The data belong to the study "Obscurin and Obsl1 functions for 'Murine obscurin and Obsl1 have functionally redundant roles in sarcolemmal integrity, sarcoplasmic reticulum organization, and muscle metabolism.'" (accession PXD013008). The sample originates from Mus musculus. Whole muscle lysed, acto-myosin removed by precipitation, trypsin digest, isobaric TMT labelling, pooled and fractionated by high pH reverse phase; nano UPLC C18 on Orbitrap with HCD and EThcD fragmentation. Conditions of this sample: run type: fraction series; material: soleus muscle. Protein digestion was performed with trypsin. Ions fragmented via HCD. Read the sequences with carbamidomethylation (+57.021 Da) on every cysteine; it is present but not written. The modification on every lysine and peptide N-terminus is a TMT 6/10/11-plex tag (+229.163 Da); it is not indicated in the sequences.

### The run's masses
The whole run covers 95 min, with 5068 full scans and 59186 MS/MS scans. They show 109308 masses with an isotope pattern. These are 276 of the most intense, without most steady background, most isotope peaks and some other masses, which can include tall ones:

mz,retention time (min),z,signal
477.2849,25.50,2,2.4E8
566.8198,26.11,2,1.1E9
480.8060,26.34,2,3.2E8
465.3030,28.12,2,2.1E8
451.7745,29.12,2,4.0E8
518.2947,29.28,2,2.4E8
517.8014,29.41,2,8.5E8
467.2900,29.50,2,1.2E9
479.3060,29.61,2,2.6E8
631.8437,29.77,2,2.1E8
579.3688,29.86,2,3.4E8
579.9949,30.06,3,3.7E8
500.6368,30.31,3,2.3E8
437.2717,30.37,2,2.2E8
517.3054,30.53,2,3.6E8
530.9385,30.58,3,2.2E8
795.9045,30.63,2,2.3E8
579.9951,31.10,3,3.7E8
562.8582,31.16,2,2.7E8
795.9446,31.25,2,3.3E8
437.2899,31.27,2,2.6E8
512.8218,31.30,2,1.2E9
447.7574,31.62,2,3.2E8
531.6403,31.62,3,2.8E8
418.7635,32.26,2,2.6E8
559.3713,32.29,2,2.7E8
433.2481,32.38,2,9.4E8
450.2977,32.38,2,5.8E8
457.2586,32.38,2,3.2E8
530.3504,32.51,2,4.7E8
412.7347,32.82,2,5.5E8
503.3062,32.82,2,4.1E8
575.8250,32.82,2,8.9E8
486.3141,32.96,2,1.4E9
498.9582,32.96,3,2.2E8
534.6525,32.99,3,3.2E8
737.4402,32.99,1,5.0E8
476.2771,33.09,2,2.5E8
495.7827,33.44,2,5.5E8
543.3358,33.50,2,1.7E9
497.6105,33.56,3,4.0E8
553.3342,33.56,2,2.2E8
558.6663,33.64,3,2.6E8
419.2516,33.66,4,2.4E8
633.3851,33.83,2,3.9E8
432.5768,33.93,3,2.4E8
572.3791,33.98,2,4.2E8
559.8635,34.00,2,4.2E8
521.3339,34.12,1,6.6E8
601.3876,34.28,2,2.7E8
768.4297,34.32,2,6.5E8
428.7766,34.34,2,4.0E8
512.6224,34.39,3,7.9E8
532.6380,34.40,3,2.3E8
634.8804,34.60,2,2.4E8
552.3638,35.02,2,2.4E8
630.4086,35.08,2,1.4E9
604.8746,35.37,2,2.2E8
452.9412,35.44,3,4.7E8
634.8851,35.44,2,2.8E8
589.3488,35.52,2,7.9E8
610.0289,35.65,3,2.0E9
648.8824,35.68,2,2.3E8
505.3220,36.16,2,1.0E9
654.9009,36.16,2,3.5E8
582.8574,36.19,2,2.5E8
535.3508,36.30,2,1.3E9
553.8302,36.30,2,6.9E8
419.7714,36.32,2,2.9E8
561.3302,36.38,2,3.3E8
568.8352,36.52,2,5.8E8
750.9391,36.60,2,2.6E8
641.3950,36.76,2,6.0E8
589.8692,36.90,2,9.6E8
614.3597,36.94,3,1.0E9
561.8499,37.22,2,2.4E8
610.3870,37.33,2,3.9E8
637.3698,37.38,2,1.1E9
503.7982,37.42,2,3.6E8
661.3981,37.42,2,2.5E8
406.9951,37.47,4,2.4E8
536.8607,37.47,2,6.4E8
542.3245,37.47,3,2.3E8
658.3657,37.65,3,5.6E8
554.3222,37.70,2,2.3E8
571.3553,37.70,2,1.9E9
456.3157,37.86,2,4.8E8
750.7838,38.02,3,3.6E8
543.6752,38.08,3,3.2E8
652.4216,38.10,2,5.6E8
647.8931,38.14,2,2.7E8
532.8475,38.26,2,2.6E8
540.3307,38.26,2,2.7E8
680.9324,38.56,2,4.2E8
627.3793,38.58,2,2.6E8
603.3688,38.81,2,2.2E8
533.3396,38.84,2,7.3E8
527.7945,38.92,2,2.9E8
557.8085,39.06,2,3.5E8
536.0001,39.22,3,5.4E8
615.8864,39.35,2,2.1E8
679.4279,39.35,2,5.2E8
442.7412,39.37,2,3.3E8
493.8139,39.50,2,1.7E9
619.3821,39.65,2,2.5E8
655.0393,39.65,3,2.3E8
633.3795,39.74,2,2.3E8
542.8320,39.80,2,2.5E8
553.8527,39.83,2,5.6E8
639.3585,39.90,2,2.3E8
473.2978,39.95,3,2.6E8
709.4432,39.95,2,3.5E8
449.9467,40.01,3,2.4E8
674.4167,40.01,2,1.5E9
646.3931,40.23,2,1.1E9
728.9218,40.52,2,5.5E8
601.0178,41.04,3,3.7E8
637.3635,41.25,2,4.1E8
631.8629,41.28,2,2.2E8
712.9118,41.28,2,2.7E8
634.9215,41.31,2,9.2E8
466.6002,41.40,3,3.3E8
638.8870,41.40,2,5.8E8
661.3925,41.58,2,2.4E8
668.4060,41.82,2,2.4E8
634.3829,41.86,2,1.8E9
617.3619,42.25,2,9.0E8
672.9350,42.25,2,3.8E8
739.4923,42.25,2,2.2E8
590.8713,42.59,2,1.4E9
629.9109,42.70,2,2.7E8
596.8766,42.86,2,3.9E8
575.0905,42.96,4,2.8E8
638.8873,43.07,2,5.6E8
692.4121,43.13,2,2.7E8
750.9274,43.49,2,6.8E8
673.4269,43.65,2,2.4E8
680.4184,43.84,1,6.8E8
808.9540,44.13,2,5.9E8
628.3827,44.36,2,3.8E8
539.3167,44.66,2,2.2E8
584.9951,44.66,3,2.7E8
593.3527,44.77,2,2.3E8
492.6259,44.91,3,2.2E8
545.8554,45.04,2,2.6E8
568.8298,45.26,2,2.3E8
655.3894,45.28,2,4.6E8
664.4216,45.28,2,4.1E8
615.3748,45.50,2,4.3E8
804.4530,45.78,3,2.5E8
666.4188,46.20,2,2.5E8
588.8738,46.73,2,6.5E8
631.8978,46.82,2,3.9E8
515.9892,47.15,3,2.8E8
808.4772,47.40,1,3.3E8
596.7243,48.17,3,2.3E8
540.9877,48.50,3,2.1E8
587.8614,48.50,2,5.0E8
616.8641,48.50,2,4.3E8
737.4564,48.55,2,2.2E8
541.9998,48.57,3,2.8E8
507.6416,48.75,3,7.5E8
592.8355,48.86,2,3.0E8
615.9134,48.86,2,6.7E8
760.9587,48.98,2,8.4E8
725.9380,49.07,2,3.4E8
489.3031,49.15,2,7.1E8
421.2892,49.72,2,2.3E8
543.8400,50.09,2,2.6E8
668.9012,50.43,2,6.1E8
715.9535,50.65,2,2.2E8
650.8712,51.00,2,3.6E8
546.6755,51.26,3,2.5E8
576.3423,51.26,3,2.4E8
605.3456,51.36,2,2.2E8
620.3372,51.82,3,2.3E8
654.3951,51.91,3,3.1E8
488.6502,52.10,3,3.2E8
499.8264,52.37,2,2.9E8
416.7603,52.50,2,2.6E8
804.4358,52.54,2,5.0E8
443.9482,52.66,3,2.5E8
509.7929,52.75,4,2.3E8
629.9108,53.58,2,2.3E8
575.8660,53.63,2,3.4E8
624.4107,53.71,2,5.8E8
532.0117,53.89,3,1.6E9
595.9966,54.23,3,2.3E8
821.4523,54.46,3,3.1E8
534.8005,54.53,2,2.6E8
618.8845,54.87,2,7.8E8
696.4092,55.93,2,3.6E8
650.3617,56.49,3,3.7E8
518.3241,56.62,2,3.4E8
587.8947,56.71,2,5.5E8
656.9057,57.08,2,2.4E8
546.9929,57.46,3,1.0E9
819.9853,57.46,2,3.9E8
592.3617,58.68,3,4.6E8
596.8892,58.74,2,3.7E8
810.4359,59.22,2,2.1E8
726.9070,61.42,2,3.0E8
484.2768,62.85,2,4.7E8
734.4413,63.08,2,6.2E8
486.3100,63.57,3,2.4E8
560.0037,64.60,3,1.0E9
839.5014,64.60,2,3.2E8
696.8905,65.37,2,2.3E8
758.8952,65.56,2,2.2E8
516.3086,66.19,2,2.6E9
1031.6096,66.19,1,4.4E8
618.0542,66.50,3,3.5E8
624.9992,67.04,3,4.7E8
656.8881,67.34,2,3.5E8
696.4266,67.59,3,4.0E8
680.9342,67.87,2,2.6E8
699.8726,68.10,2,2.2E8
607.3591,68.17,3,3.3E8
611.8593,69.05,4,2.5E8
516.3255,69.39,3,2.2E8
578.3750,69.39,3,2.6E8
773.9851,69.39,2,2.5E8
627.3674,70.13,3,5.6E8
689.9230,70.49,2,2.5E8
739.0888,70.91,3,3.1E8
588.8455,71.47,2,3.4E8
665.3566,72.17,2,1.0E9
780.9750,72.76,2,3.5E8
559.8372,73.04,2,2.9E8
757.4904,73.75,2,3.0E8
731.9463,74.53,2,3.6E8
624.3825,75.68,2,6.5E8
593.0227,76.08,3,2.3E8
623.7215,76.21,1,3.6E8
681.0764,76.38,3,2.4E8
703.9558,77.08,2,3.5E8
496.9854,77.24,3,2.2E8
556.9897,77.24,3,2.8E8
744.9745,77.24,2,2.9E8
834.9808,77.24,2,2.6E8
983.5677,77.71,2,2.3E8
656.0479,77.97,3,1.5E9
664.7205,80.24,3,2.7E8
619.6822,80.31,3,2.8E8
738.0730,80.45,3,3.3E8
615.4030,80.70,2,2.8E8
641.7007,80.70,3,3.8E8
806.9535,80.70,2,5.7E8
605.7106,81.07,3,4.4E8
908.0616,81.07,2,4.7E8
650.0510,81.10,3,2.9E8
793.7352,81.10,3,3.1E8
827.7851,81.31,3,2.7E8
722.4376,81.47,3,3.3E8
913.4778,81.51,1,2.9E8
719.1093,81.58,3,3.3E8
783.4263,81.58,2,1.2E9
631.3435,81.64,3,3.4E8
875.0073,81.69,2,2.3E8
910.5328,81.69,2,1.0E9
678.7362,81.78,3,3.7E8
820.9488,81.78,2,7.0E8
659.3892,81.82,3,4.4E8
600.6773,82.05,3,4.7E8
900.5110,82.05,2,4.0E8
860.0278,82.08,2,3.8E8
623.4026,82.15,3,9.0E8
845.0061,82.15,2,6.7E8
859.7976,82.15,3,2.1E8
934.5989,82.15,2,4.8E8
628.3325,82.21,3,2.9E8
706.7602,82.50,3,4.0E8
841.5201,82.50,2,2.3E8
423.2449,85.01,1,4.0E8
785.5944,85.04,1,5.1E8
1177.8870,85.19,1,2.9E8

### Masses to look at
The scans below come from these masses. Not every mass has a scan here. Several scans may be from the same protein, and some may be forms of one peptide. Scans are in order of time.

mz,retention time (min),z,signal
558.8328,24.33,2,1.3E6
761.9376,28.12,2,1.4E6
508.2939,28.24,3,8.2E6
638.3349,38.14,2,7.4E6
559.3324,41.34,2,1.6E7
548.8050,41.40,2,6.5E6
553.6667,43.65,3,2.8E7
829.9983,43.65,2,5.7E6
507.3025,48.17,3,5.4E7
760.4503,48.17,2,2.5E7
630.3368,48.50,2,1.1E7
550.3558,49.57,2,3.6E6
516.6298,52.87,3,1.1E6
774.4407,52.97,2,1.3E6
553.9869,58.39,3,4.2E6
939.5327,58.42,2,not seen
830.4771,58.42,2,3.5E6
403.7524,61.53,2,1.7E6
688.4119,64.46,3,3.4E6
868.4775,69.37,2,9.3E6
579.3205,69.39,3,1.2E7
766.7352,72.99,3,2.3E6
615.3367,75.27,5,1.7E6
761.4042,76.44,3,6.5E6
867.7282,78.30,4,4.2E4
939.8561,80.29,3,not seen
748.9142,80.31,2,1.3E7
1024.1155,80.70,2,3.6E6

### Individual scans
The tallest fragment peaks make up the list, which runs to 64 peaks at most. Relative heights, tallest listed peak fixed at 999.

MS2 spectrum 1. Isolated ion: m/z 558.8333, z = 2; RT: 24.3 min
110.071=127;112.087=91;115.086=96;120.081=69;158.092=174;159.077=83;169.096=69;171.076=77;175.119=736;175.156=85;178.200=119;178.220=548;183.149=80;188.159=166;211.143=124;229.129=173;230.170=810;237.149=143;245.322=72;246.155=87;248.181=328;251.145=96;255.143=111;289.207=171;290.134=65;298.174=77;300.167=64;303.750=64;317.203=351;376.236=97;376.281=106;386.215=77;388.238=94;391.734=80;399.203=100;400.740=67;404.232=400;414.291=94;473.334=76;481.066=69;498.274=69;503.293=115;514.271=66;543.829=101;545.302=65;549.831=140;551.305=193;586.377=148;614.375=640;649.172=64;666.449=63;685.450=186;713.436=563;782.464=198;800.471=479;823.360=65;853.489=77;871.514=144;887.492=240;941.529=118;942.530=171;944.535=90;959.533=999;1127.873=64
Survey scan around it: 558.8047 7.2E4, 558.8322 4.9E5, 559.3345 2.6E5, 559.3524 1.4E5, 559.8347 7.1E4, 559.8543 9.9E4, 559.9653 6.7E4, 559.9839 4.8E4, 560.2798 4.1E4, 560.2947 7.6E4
Candidates, best first:
1) SSPLVSAAR (confidence 99%)
Protein: von Willebrand factor A domain-containing protein 8 (Vwa8, Q8CC88)
What each peak is: 112.087 = R-17 immonium, 158.092 = y1-17, 159.077 = int(SA), 175.119 = y1, 183.149 = int(PL-28), 211.143 = int(PL), 229.129 = y2-17, 230.170 = whole tag, 246.155 = y2, 289.207 = a1, 298.174 = int(SPL), 300.167 = y3-17, 317.203 = b1, 376.236 = a2, 386.215 = y4-18, 391.734 = y8-18^2+, 400.740 = y8^2+, 404.232 = b2, 503.293 = y5, 549.831 = prec-18^2+, 586.377 = a4, 614.375 = b4, 713.436 = b5, 782.464 = b6-18, 800.471 = b6, 853.489 = b7-18, 871.514 = b7, 942.530 = b8

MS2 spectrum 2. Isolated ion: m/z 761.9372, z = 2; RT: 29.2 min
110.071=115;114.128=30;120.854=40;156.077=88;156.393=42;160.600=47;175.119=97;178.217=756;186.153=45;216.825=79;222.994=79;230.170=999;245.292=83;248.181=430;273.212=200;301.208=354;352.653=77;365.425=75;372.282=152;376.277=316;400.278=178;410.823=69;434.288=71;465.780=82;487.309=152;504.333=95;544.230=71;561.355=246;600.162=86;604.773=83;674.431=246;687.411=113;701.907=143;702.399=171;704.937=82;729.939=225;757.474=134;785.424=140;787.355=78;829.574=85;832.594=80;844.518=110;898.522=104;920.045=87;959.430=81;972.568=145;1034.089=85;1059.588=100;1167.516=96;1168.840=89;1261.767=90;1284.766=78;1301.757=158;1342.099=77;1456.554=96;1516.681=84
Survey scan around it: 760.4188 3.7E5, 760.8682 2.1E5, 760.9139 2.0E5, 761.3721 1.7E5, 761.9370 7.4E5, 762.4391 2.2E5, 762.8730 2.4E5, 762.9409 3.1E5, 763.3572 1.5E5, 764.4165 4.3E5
Candidates, best first:
1) AVSSQM(ox)IGQK (confidence 99%)
Protein: Succinate--CoA ligase [ADP-forming] subunit beta, mitochondrial (Sucla2, Q9Z2I9)
What each peak is: 230.170 = whole tag, 273.212 = a1, 301.208 = b1, 372.282 = a2, 376.277 = y1, 400.278 = b2, 487.309 = b3, 504.333 = y2, 561.355 = y3, 674.431 = y4, 702.399 = b5, 729.939 = prec-64^2+, 757.474 = y5-64, 898.522 = b7-64, 972.568 = y7-64

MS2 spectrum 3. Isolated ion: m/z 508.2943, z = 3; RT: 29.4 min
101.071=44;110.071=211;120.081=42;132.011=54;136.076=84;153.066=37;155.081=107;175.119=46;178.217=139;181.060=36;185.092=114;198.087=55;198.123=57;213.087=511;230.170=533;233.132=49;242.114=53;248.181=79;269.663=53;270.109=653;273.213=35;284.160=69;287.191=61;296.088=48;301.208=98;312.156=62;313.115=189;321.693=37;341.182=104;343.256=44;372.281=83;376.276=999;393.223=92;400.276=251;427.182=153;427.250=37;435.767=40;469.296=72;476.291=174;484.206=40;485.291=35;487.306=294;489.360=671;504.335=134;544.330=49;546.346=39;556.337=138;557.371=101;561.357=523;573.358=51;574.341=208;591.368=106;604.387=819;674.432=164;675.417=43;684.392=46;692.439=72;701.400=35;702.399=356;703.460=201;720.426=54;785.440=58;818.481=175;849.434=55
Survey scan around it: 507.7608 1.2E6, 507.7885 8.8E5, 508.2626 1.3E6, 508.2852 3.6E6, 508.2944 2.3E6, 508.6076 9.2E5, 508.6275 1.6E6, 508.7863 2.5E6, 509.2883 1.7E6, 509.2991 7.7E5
Same neutral mass as scan 2, in a different charge state and at about the same time. The peaks in common include scan 2's b1, b2, b3, b5, y1, y2 and y3.
Candidates, best first:
1) AVSSQM(ox)IGQK (confidence 99%)
Protein: Succinate--CoA ligase [ADP-forming] subunit beta, mitochondrial (Sucla2, Q9Z2I9)
What each peak is: 101.071 = Q immonium, 230.170 = whole tag, 273.213 = a1, 301.208 = b1, 372.281 = a2, 376.276 = y1, 400.276 = b2, 469.296 = b3-18, 487.306 = b3, 504.335 = y2, 544.330 = y3-17, 546.346 = a4, 561.357 = y3, 574.341 = b4, 684.392 = b5-18, 702.399 = b5, 785.440 = b6-64, 849.434 = b6

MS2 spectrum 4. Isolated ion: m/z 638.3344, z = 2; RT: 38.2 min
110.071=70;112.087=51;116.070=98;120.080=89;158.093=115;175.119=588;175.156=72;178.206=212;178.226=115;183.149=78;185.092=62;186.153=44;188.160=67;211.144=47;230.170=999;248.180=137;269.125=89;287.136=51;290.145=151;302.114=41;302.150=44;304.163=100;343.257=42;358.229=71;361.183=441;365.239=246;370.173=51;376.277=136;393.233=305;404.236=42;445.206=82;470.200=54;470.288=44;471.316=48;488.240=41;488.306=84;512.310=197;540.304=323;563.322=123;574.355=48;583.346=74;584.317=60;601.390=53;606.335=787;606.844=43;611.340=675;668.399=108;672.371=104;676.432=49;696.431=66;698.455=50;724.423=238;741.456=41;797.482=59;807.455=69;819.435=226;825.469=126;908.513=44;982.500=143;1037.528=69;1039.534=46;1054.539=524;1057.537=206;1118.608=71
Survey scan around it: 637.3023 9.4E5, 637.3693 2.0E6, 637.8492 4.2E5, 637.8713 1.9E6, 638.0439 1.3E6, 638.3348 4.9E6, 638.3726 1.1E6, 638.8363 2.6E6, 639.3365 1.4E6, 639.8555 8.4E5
Candidates, best first:
1) YFAITM(ox)ER (confidence 99%)
Protein: Succinate--CoA ligase [ADP-forming] subunit beta, mitochondrial (Sucla2, Q9Z2I9)
What each peak is: 112.087 = R-17 immonium, 120.080 = F immonium, 158.093 = y1-17, 175.119 = y1, 230.170 = whole tag, 287.136 = y2-17, 304.163 = y2, 365.239 = a1, 393.233 = b1, 512.310 = a2, 540.304 = b2, 583.346 = a3, 606.335 = prec-64^2+, 611.340 = b3, 672.371 = y6-64, 696.431 = a4, 724.423 = b4, 797.482 = a5, 807.455 = b5-18, 819.435 = y7-64, 825.469 = b5, 908.513 = b6-64

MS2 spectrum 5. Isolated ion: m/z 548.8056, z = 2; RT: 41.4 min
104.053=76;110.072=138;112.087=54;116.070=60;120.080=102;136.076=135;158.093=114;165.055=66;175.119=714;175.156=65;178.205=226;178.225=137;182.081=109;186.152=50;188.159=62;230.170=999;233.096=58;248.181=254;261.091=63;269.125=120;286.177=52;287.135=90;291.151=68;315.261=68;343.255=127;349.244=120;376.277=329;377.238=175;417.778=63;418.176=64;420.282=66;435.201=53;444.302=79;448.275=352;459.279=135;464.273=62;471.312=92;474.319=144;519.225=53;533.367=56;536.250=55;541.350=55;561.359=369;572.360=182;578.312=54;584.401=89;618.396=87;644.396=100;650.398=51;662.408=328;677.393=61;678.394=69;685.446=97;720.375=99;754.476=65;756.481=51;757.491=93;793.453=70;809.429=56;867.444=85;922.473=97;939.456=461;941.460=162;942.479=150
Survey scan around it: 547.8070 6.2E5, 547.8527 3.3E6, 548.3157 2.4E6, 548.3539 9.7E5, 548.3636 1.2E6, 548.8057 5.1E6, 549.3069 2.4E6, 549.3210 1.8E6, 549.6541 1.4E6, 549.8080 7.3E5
Candidates, best first:
1) FAITMER (confidence 98%)
Protein: Succinate--CoA ligase [ADP-forming] subunit beta, mitochondrial (Sucla2, Q9Z2I9)
What each peak is: 104.053 = M immonium, 112.087 = R-17 immonium, 120.080 = F immonium, 158.093 = y1-17, 175.119 = y1, 230.170 = whole tag, 286.177 = int(AIT), 287.135 = y2-17, 349.244 = a1, 377.238 = b1, 418.176 = y3-17, 420.282 = a2, 435.201 = y3, 448.275 = b2, 519.225 = y4-17, 533.367 = a3, 536.250 = y4, 561.359 = b3, 644.396 = b4-18, 662.408 = b4, 720.375 = y6, 793.453 = b5

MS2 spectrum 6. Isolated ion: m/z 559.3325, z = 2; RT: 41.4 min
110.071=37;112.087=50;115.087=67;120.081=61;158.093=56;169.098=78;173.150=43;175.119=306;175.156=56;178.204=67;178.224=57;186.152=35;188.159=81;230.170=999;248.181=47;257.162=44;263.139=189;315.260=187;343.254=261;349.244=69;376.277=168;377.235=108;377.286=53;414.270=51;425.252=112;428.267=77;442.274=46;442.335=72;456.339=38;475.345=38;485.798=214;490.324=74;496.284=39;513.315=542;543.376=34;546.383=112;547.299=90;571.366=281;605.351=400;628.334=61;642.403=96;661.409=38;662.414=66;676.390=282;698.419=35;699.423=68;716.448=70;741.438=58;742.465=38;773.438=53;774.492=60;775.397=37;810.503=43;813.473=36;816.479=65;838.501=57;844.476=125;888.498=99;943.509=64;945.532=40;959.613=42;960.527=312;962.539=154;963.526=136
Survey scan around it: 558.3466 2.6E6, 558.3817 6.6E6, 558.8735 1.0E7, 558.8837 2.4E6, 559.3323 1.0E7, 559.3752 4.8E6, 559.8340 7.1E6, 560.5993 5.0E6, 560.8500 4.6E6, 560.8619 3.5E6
Candidates, best first:
1) FLDAPAVR (confidence 99%)
Protein: Pyruvate dehydrogenase E1 component subunit beta, mitochondrial (Pdhb, Q9D051)
What each peak is: 112.087 = R-17 immonium, 120.081 = F immonium, 158.093 = y1-17, 175.119 = y1, 230.170 = whole tag, 257.162 = y5^2+, 349.244 = a1, 377.235 = b1, 425.252 = y4-17, 442.274 = y4, 490.324 = b2, 496.284 = y5-17, 513.315 = y5, 605.351 = b3, 628.334 = y6, 676.390 = b4, 741.438 = y7, 773.438 = b5, 816.479 = a6, 844.476 = b6

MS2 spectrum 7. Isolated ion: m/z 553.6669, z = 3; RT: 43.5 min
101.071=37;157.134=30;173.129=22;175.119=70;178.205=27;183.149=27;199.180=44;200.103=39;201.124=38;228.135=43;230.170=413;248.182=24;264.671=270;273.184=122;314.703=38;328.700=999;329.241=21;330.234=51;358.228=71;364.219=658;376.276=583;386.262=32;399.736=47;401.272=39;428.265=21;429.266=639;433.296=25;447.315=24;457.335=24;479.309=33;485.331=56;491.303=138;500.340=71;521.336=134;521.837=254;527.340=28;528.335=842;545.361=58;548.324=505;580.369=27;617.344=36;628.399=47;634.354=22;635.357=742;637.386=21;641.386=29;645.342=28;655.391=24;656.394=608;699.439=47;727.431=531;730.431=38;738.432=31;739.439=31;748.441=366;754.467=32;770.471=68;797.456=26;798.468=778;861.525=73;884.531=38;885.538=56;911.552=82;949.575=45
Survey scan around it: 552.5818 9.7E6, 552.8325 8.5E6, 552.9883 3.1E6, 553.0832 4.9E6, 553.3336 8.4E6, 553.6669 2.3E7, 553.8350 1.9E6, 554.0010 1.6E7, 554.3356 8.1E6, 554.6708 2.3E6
Candidates, best first:
1) GAAVQAAILSGDK (confidence 99%)
Protein: Heat shock cognate 71 kDa protein (Hspa8, P63017)
What each peak is: 101.071 = Q immonium, 173.129 = int(LS-28), 200.103 = int(QA), 201.124 = int(LS), 228.135 = int(VQ), 230.170 = whole tag, 330.234 = a2, 358.228 = b2, 376.276 = y1, 401.272 = a3, 429.266 = b3, 491.303 = y2, 500.340 = a4, 528.335 = b4, 548.324 = y3, 617.344 = y4-18, 628.399 = a5, 635.357 = y4, 656.394 = b5, 699.439 = a6, 727.431 = b6, 730.431 = y5-18, 748.441 = y5, 770.471 = a7, 798.468 = b7, 861.525 = y6, 911.552 = b8

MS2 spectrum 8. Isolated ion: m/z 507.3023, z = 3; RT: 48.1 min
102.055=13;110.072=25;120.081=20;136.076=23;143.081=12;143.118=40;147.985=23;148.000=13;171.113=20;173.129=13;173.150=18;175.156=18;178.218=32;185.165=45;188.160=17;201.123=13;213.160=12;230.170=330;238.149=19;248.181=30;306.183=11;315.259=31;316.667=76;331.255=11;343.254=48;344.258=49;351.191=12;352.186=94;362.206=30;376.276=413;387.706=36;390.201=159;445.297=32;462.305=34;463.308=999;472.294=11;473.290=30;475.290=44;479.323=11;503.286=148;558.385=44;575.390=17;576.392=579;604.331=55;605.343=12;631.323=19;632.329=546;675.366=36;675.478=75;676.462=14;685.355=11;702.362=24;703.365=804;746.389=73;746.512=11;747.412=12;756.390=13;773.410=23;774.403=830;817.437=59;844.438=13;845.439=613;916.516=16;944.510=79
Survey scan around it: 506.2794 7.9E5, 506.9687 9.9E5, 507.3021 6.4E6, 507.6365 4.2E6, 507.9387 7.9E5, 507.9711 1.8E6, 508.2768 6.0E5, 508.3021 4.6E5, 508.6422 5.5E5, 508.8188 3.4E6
Candidates, best first:
1) CLEAAAVLSK (confidence 99%)
Protein: Pyruvate dehydrogenase E1 component subunit beta, mitochondrial (Pdhb, Q9D051)
What each peak is: 102.055 = E immonium, 143.081 = int(AA), 143.118 = int(AV-28), 171.113 = int(AV), 173.129 = int(LS-28), 185.165 = int(VL-28), 201.123 = int(LS), 213.160 = int(VL), 230.170 = whole tag, 362.206 = a1, 376.276 = y1, 390.201 = b1, 445.297 = y2-18, 463.308 = y2, 475.290 = a2, 503.286 = b2, 558.385 = y3-18, 576.392 = y3, 604.331 = a3, 632.329 = b3, 675.366 = a4, 685.355 = b4-18, 703.365 = b4, 756.390 = b5-18, 774.403 = b5, 845.439 = b6, 916.516 = a7, 944.510 = b7

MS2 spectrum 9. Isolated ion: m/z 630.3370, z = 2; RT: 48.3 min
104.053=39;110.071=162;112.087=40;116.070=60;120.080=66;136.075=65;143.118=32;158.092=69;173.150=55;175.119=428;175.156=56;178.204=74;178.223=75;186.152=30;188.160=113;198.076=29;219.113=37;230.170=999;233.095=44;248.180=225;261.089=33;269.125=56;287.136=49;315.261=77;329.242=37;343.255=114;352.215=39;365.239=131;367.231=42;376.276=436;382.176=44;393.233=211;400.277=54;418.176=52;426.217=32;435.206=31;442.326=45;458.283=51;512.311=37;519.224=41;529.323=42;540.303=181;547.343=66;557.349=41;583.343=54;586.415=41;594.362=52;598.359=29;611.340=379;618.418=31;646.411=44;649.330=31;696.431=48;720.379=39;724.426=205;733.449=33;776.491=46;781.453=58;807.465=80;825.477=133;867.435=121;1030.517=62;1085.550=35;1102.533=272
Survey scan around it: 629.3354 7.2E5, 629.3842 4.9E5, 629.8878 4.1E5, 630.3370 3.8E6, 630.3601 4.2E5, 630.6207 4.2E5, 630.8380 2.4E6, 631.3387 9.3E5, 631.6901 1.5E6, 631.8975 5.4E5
Compared with scan 4, this peptide measures about 15.99 Da lighter. The peaks in common include that scan's b1, b2, b3, b4, b5 and y1.
Candidates, best first:
1) YFAITMER (confidence 99%)
Protein: Succinate--CoA ligase [ADP-forming] subunit beta, mitochondrial (Sucla2, Q9Z2I9)
What each peak is: 104.053 = M immonium, 112.087 = R-17 immonium, 120.080 = F immonium, 136.075 = Y immonium, 158.092 = y1-17, 175.119 = y1, 230.170 = whole tag, 287.136 = y2-17, 365.239 = a1, 393.233 = b1, 418.176 = y3-17, 435.206 = y3, 512.311 = a2, 519.224 = y4-17, 540.303 = b2, 583.343 = a3, 611.340 = b3, 649.330 = y5, 696.431 = a4, 720.379 = y6, 724.426 = b4, 807.465 = b5-18, 825.477 = b5, 867.435 = y7, 1085.550 = b7

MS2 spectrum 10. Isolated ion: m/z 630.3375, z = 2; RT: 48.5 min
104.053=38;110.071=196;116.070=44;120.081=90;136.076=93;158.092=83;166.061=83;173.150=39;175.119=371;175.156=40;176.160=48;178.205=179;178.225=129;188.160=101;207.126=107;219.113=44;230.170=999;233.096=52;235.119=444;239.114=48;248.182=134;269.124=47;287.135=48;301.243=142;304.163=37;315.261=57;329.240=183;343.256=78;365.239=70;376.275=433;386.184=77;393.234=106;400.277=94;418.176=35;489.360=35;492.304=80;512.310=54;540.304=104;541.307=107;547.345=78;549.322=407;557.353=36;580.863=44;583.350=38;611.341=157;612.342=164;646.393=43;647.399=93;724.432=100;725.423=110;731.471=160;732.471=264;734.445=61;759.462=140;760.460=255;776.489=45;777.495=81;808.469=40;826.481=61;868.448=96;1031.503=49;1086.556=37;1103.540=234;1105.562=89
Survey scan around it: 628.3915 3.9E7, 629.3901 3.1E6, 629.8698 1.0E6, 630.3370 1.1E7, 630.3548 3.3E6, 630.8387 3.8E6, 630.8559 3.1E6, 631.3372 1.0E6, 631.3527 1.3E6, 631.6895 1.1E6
Same precursor as scan 9 and at about the same time. Recurring here: that scan's b1, b2, b3, b4 and y1.
Candidates, best first:
1) YFAITMER (confidence 99%)
Protein: Succinate--CoA ligase [ADP-forming] subunit beta, mitochondrial (Sucla2, Q9Z2I9)
What each peak is: 104.053 = M immonium, 120.081 = F immonium, 136.076 = Y immonium, 158.092 = y1-17, 175.119 = y1, 230.170 = whole tag, 287.135 = y2-17, 304.163 = y2, 365.239 = a1, 393.234 = b1, 418.176 = y3-17, 512.310 = a2, 540.304 = b2, 583.350 = a3, 611.341 = b3, 724.432 = b4

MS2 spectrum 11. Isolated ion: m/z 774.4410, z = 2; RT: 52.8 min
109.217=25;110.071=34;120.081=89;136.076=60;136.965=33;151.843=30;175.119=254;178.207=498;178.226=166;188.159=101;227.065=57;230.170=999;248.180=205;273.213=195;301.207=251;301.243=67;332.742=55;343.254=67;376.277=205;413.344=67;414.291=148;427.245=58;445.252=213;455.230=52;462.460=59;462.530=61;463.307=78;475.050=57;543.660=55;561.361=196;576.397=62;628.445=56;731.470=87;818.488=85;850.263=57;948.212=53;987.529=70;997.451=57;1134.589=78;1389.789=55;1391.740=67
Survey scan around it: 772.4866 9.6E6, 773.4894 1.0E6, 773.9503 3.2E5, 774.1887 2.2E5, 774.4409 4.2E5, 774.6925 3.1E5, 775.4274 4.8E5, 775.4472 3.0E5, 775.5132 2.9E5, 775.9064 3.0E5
Candidates, best first:
1) AIFIGSLGDQAAR (confidence 99%)
Protein: von Willebrand factor A domain-containing protein 8 (Vwa8, Q8CC88)
What each peak is: 120.081 = F immonium, 175.119 = y1, 230.170 = whole tag, 273.213 = a1, 301.207 = b1, 414.291 = b2, 445.252 = y4, 561.361 = b3, 731.470 = b5, 818.488 = b6, 987.529 = y10, 1134.589 = y11

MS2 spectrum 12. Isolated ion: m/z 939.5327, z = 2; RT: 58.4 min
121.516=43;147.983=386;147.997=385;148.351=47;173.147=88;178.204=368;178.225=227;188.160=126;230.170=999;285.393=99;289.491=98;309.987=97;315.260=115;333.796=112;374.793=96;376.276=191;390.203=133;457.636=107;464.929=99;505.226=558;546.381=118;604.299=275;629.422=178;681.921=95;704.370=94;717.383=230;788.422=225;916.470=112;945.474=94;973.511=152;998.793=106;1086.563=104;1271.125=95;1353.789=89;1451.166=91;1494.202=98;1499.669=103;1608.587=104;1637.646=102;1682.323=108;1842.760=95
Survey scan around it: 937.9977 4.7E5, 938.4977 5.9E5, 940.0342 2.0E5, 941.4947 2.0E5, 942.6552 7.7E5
Candidates, best first:
1) CDVIAQGIVM(ox)AVK (confidence 99%)
Protein: Succinate--CoA ligase [ADP-forming] subunit beta, mitochondrial (Sucla2, Q9Z2I9)
What each peak is: 230.170 = whole tag, 376.276 = y1, 390.203 = b1, 505.226 = b2, 546.381 = y3, 604.299 = b3, 629.422 = y4-64, 717.383 = b4, 788.422 = b5, 916.470 = b6, 973.511 = b7, 1086.563 = b8

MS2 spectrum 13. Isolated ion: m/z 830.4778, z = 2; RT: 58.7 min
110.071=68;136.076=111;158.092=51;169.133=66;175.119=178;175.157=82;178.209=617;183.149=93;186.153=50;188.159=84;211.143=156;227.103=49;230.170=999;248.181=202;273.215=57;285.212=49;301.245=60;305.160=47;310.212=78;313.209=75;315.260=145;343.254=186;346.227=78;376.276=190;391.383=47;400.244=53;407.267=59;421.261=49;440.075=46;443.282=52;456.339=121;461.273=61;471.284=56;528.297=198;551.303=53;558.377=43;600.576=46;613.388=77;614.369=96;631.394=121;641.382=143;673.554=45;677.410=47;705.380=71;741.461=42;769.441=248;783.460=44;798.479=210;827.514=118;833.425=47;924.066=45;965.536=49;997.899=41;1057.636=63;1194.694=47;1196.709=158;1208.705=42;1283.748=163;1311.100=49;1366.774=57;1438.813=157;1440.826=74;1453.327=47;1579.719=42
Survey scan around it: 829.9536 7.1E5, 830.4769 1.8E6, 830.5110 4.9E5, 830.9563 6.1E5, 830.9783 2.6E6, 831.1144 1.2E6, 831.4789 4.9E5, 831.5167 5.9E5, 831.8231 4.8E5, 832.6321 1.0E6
Candidates, best first:
1) M(ox)SAGLQPVPIVFR (confidence 99%)
Protein: Pyruvate dehydrogenase E1 component subunit beta, mitochondrial (Pdhb, Q9D051)
What each peak is: 158.092 = y1-17, 175.119 = y1, 230.170 = whole tag, 305.160 = y2-17, 528.297 = b4-64, 614.369 = y5-17, 631.394 = y5, 641.382 = b5-64, 705.380 = b5, 769.441 = b6-64, 798.479 = prec-64^2+, 827.514 = y7, 1196.709 = y11, 1283.748 = y12

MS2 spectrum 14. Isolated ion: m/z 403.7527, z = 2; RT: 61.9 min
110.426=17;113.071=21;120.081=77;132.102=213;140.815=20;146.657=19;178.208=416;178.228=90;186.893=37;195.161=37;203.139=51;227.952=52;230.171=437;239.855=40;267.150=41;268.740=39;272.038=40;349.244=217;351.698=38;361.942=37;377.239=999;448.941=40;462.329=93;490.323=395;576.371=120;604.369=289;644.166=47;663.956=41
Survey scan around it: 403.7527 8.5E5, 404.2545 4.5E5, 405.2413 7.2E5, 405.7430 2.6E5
Candidates, best first: no reliable match

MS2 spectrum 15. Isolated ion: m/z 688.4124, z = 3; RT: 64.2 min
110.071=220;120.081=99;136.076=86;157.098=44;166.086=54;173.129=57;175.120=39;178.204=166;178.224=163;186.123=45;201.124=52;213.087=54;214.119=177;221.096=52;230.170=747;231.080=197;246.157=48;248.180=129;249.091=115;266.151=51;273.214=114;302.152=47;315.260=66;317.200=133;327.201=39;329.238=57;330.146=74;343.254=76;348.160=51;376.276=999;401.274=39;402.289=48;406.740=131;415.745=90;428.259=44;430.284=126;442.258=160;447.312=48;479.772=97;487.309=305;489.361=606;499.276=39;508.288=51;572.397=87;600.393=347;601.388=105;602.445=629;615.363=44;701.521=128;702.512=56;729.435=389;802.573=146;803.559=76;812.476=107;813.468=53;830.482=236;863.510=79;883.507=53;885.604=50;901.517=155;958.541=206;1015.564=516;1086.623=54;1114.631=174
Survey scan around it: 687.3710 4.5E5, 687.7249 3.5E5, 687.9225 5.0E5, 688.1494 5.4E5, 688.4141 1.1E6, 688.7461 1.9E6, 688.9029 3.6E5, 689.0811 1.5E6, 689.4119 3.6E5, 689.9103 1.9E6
Candidates, best first:
1) SLGIETAGGVM(ox)TVLIK (confidence 70%)
2) SLGLETAGGVM(ox)TVLIK (confidence 25%)
I/L variants: identical fragment masses.
Protein: Heat shock cognate 71 kDa protein (Hspa8, P63017) (or a close relative)
What each peak is (first sequence): 157.098 = int(GV), 173.129 = int(TV-28), 201.124 = int(TV), 214.119 = int(GGV), 221.096 = int(M(ox)T-28), 230.170 = whole tag, 231.080 = int(M(ox)T-18), 249.091 = int(M(ox)T), 317.200 = b1, 330.146 = int(VM(ox)T-18), 348.160 = int(VM(ox)T), 376.276 = y1, 402.289 = a2, 430.284 = b2, 487.309 = b3, 489.361 = y2, 572.397 = a4, 600.393 = b4, 602.445 = y3, 729.435 = b5, 812.476 = b6-18, 830.482 = b6, 883.507 = b7-18, 885.604 = y6-64, 901.517 = b7, 958.541 = b8, 1015.564 = b9, 1114.631 = b10

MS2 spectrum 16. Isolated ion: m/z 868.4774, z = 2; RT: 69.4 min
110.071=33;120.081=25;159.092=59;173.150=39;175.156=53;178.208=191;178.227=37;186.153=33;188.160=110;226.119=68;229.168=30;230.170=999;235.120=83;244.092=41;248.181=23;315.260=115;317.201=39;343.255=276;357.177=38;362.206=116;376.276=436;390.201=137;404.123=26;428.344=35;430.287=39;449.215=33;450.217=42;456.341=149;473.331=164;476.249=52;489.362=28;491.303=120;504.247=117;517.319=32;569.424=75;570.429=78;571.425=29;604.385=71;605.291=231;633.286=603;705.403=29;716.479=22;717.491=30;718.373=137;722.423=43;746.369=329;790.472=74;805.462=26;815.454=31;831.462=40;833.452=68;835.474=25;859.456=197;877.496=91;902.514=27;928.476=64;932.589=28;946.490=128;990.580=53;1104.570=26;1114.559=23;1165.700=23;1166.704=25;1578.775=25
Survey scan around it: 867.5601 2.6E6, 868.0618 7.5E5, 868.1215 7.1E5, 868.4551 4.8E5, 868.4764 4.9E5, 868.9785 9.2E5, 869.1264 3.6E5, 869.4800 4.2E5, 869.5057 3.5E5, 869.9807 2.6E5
Candidates, best first:
1) CNEIISWLDK (confidence 99%)
Protein: Heat shock cognate 71 kDa protein (Hspa8, P63017)
What each peak is: 159.092 = W immonium, 230.170 = whole tag, 244.092 = int(NE), 357.177 = int(NEI), 362.206 = a1, 376.276 = y1, 390.201 = b1, 476.249 = a2, 491.303 = y2, 504.247 = b2, 604.385 = y3, 605.291 = a3, 633.286 = b3, 718.373 = a4, 746.369 = b4, 790.472 = y4, 831.462 = a5, 859.456 = b5, 877.496 = y5, 928.476 = b6-18, 946.490 = b6, 990.580 = y6, 1114.559 = b7-18

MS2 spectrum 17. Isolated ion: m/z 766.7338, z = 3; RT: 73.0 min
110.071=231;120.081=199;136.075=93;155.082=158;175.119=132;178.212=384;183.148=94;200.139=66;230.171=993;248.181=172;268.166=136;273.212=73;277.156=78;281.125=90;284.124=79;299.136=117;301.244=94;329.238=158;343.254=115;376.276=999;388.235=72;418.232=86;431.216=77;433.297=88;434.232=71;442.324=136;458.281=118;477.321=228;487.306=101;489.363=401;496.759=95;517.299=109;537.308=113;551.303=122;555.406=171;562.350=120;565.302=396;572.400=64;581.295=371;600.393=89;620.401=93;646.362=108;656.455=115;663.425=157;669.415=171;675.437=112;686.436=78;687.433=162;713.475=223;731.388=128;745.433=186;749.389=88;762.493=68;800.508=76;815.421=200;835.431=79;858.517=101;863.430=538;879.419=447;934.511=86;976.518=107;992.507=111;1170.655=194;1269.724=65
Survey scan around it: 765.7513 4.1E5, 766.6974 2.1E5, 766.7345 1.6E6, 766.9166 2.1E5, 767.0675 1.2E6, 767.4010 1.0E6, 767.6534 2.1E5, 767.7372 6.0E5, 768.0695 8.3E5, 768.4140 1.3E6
Candidates, best first:
1) M(ox)GFPSNIVDSAAENMIK (confidence 80%)
2) MGFPSNIVDSAAENM(ox)IK (confidence 20%)
Localization is not certain.
Protein: Succinate--CoA ligase [ADP-forming] subunit beta, mitochondrial (Sucla2, Q9Z2I9)
What each peak is (first sequence): 120.081 = F immonium, 230.171 = whole tag, 281.125 = int(PSN-18), 299.136 = int(PSN), 376.276 = y1, 434.232 = b2, 489.363 = y2, 517.299 = b3-64, 581.295 = b3, 620.401 = y3, 815.421 = b6-64, 879.419 = b6, 934.511 = y6, 992.507 = b7

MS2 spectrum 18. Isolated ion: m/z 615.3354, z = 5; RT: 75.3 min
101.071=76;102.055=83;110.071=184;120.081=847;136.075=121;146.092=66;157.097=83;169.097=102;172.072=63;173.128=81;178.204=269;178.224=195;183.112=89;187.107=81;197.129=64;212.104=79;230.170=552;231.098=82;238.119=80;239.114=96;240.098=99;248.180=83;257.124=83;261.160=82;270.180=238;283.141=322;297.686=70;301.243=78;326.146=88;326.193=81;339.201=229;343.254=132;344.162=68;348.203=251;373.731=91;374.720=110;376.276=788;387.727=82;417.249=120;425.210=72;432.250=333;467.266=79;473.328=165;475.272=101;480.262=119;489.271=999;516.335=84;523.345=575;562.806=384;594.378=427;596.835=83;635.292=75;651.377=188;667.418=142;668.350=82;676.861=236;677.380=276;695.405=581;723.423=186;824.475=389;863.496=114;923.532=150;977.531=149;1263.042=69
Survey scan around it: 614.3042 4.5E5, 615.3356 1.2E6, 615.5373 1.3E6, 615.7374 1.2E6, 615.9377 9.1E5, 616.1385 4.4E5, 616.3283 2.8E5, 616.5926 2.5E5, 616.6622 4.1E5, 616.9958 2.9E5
Candidates, best first:
1) LHGGTPANFLDVGGGATVQQVTEAFK (confidence 99%)
Protein: Succinate--CoA ligase [ADP-forming] subunit beta, mitochondrial (Sucla2, Q9Z2I9)
What each peak is: 101.071 = Q immonium, 102.055 = E immonium, 110.071 = H immonium, 120.081 = F immonium, 157.097 = int(VG), 169.097 = int(PA), 172.072 = int(GGG), 230.170 = whole tag, 231.098 = int(TE), 257.124 = int(QQ), 261.160 = int(FL), 283.141 = int(PAN), 297.686 = b4^2+, 339.201 = b5-18^2+, 343.254 = b1, 348.203 = b5^2+, 376.276 = y1, 387.727 = b6-18^2+, 432.250 = b7^2+, 480.262 = b8-18^2+, 489.271 = b8^2+, 523.345 = y2, 562.806 = b9^2+, 594.378 = y3, 668.350 = b11-17^2+, 676.861 = b11^2+, 677.380 = b5-18, 695.405 = b5, 723.423 = y4, 824.475 = y5, 863.496 = b7, 923.532 = y6, 977.531 = b8

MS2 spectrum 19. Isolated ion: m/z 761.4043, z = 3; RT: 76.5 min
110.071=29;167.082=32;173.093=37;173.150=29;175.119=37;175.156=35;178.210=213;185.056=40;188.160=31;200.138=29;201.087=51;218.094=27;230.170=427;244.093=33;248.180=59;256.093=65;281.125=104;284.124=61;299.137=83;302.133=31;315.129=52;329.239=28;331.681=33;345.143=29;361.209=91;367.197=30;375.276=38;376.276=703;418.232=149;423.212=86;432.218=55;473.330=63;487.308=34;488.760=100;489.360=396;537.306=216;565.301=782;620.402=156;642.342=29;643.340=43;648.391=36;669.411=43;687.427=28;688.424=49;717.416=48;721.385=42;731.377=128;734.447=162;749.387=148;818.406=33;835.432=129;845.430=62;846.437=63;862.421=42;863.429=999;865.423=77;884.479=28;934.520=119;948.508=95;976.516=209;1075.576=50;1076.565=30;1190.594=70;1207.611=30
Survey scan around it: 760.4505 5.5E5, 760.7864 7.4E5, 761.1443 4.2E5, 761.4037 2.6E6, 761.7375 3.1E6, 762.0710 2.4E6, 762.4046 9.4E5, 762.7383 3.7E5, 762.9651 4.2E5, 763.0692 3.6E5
Candidates, best first:
1) MGFPSNIVDSAAENMIK (confidence 99%)
Protein: Succinate--CoA ligase [ADP-forming] subunit beta, mitochondrial (Sucla2, Q9Z2I9)
What each peak is: 173.093 = int(AE-28), 201.087 = int(AE), 230.170 = whole tag, 244.093 = int(EN), 281.125 = int(PSN-18), 284.124 = int(VDS-18), 299.137 = int(PSN), 302.133 = int(VDS), 315.129 = int(AEN), 345.143 = int(DSAA), 361.209 = b1, 376.276 = y1, 418.232 = b2, 489.360 = y2, 537.306 = a3, 565.301 = b3, 620.402 = y3, 717.416 = y4-17, 731.377 = b5-18, 734.447 = y4, 749.387 = b5, 835.432 = a6, 845.430 = b6-18, 846.437 = b6-18 M+1, 863.429 = b6, 934.520 = y6, 976.516 = b7, 1075.576 = b8, 1190.594 = b9, 1207.611 = y9

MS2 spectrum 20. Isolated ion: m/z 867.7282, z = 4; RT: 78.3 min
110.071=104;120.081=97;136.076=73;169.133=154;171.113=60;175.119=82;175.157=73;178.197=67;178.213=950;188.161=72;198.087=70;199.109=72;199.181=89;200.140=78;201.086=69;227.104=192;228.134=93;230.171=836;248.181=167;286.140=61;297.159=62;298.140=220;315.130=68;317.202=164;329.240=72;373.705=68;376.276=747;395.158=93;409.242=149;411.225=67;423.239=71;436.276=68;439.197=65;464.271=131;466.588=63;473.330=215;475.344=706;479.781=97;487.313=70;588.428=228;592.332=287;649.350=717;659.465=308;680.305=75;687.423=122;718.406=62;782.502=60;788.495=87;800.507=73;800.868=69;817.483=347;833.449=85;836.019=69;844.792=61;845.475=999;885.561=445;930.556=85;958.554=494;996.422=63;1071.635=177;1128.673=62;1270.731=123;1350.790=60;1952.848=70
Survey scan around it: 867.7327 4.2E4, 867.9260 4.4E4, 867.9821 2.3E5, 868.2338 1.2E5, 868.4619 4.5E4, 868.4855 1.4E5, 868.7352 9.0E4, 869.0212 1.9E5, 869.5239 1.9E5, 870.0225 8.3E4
Candidates, best first:
1) SFQGPVLIGSAQGGVNIEDVAAENPEAIVK (confidence 99%)
Protein: Succinate--CoA ligase [ADP-forming] subunit beta, mitochondrial (Sucla2, Q9Z2I9)
What each peak is: 120.081 = F immonium, 171.113 = int(IG), 199.109 = int(PE-28), 200.140 = int(NI-28), 201.086 = int(AE), 227.104 = int(PE), 228.134 = int(NI), 230.171 = whole tag, 286.140 = int(DVA), 298.140 = int(PEA), 315.130 = int(AEN), 317.202 = b1, 376.276 = y1, 411.225 = int(PEAI), 436.276 = a2, 464.271 = b2, 475.344 = y2, 588.428 = y3, 592.332 = b3, 649.350 = b4, 659.465 = y4, 817.483 = a6, 845.475 = b6, 885.561 = y6, 930.556 = a7, 958.554 = b7, 1071.635 = b8, 1128.673 = b9, 1270.731 = y10

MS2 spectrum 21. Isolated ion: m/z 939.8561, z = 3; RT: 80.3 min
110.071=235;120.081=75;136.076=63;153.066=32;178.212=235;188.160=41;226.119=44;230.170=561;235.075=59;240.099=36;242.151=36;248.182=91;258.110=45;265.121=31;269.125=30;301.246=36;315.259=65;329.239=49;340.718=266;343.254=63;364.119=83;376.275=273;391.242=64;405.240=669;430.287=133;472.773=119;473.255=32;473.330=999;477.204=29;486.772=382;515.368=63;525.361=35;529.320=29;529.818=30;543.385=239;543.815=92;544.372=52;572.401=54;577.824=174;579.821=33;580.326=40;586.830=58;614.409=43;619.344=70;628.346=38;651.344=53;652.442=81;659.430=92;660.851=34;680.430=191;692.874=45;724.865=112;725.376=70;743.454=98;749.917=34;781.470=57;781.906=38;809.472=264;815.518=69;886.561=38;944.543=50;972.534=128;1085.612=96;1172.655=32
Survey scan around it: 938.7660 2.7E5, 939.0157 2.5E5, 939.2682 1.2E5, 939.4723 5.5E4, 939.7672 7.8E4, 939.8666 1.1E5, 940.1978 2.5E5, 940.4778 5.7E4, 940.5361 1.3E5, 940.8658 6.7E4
Candidates, best first:
1) LSLHEYLSM(ox)ELLQEAGVSVPK (confidence 99%)
Protein: Succinate--CoA ligase [ADP-forming] subunit beta, mitochondrial (Sucla2, Q9Z2I9)
What each peak is: 110.071 = H immonium, 136.076 = Y immonium, 230.170 = whole tag, 235.075 = int(SM(ox)), 240.099 = int(QE-18), 242.151 = int(LQ), 258.110 = int(QE), 315.259 = a1, 340.718 = b4^2+, 343.254 = b1, 364.119 = int(SM(ox)E), 376.275 = y1, 405.240 = b5^2+, 430.287 = b2, 473.330 = y2, 477.204 = int(LSM(ox)E), 486.772 = b6^2+, 525.361 = b3-18, 572.401 = y3, 577.824 = b8-18^2+, 586.830 = b8^2+, 651.344 = b9-18^2+, 659.430 = y4, 680.430 = b4, 724.865 = b10^2+, 809.472 = b5, 815.518 = y6, 886.561 = y7, 944.543 = a6, 972.534 = b6, 1085.612 = b7, 1172.655 = b8

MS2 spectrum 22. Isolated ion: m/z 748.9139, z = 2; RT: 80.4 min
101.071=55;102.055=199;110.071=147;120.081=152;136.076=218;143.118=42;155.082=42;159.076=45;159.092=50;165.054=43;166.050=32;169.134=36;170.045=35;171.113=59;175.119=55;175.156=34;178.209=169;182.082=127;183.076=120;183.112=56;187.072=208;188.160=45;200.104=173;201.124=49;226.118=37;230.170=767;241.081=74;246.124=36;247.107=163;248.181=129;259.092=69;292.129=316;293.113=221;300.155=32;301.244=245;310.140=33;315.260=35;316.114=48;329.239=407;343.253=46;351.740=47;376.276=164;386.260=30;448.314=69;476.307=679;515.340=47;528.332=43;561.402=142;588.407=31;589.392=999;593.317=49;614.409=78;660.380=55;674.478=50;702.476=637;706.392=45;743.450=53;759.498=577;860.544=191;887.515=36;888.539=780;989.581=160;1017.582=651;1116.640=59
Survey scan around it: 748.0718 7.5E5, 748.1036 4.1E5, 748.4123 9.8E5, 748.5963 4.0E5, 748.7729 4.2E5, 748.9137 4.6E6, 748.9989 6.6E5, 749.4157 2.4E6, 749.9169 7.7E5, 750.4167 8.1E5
Candidates, best first:
1) VFLLGEEVAQY (confidence 99%)
Protein: Pyruvate dehydrogenase E1 component subunit beta, mitochondrial (Pdhb, Q9D051)
What each peak is: 101.071 = Q immonium, 102.055 = E immonium, 120.081 = F immonium, 136.076 = Y immonium, 143.118 = int(LG-28), 159.076 = int(GE-28), 171.113 = int(LG), 182.082 = y1, 187.072 = int(GE), 200.104 = int(AQ), 230.170 = whole tag, 241.081 = int(EE-18), 259.092 = int(EE), 292.129 = y2-18, 293.113 = y2-17, 300.155 = int(LGE), 301.244 = a1, 310.140 = y2, 316.114 = int(GEE), 329.239 = b1, 448.314 = a2, 476.307 = b2, 561.402 = a3, 589.392 = b3, 674.478 = a4, 702.476 = b4, 759.498 = b5, 860.544 = a6, 888.539 = b6, 989.581 = a7, 1017.582 = b7

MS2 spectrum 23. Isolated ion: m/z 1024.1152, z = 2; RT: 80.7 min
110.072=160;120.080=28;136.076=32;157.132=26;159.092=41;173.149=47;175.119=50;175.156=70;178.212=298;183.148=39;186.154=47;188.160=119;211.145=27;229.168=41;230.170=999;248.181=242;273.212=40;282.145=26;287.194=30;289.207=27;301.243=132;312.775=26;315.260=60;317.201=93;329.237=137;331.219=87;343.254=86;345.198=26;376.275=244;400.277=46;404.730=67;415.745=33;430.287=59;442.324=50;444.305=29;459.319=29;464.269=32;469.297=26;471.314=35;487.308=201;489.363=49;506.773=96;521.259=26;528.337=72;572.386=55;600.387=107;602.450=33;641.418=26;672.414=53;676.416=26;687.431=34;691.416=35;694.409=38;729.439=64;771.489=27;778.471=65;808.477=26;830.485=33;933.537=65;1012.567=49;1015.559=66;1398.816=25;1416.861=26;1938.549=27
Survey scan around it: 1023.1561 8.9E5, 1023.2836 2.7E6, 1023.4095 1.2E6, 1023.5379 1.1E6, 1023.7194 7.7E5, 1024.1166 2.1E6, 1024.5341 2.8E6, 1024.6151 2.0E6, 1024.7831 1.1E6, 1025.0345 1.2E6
Candidates, best first:
1) SLGIETAGGVMTVLIK (confidence 70%)
2) SLGLETAGGVMTVLIK (confidence 25%)
I/L variants: identical fragment masses.
Protein: Heat shock cognate 71 kDa protein (Hspa8, P63017) (or a close relative)
What each peak is (first sequence): 230.170 = whole tag, 289.207 = a1, 317.201 = b1, 376.275 = y1, 430.287 = b2, 459.319 = a3, 469.297 = b3-18, 487.308 = b3, 489.363 = y2, 600.387 = b4, 602.450 = y3, 729.439 = b5, 830.485 = b6, 1015.559 = b9

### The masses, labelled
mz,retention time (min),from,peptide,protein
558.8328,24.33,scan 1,SSPLVSAAR,Vwa8
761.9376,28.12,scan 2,AVSSQM(ox)IGQK,Sucla2
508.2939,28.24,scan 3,AVSSQM(ox)IGQK,Sucla2
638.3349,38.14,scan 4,YFAITM(ox)ER,Sucla2
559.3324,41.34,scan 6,FLDAPAVR,Pdhb
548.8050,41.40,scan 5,FAITMER,Sucla2
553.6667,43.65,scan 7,GAAVQAAILSGDK,Hspa8
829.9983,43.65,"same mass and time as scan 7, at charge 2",GAAVQAAILSGDK,Hspa8
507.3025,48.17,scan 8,CLEAAAVLSK,Pdhb
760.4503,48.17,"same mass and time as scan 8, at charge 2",CLEAAAVLSK,Pdhb
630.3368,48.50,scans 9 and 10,YFAITMER,Sucla2
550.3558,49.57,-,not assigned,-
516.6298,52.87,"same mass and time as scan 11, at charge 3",AIFIGSLGDQAAR,Vwa8
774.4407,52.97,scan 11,AIFIGSLGDQAAR,Vwa8
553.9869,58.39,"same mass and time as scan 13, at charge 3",M(ox)SAGLQPVPIVFR,Pdhb
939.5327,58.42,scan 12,CDVIAQGIVM(ox)AVK,Sucla2
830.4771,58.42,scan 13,M(ox)SAGLQPVPIVFR,Pdhb
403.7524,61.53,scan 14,not assigned,-
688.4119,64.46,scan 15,SLGIETAGGVM(ox)TVLIK (I or L uncertain),Hspa8 (or a close relative)
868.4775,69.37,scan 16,CNEIISWLDK,Hspa8
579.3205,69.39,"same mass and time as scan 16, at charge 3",CNEIISWLDK,Hspa8
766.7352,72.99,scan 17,M(ox)GFPSNIVDSAAENMIK (site uncertain),Sucla2
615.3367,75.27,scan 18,LHGGTPANFLDVGGGATVQQVTEAFK,Sucla2
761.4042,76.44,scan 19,MGFPSNIVDSAAENMIK,Sucla2
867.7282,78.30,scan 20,SFQGPVLIGSAQGGVNIEDVAAENPEAIVK,Sucla2
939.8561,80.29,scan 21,LSLHEYLSM(ox)ELLQEAGVSVPK,Sucla2
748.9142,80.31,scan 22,VFLLGEEVAQY,Pdhb
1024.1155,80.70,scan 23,SLGIETAGGVMTVLIK (I or L uncertain),Hspa8 (or a close relative)

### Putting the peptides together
- Scans 1 and 11: 2 peptides of von Willebrand factor A domain-containing protein 8 (Vwa8, Q8CC88). These scans cover residues 497-505 and 1858-1870 of its 1905 residues.
- Scans 2, 3, 4, 5, 9, 10, 12, 17, 18, 19, 20 and 21: 8 peptides of Succinate--CoA ligase [ADP-forming] subunit beta, mitochondrial (Sucla2, Q9Z2I9). These scans cover residues 53-73, 130-139, 168-205, 226-242, 337-362 and 384-396 of its 463 residues.
- Scans 6, 8, 13 and 22: 4 peptides of Pyruvate dehydrogenase E1 component subunit beta, mitochondrial (Pdhb, Q9D051). These scans cover residues 53-63, 133-145, 249-258 and 317-324 of its 359 residues.
- Scans 7, 15, 16 and 23: 3 peptides of Heat shock cognate 71 kDa protein (Hspa8, P63017). These scans cover residues 372-384, 400-415 and 574-583 of its 646 residues. 1 of the peptides could also come from a close relative.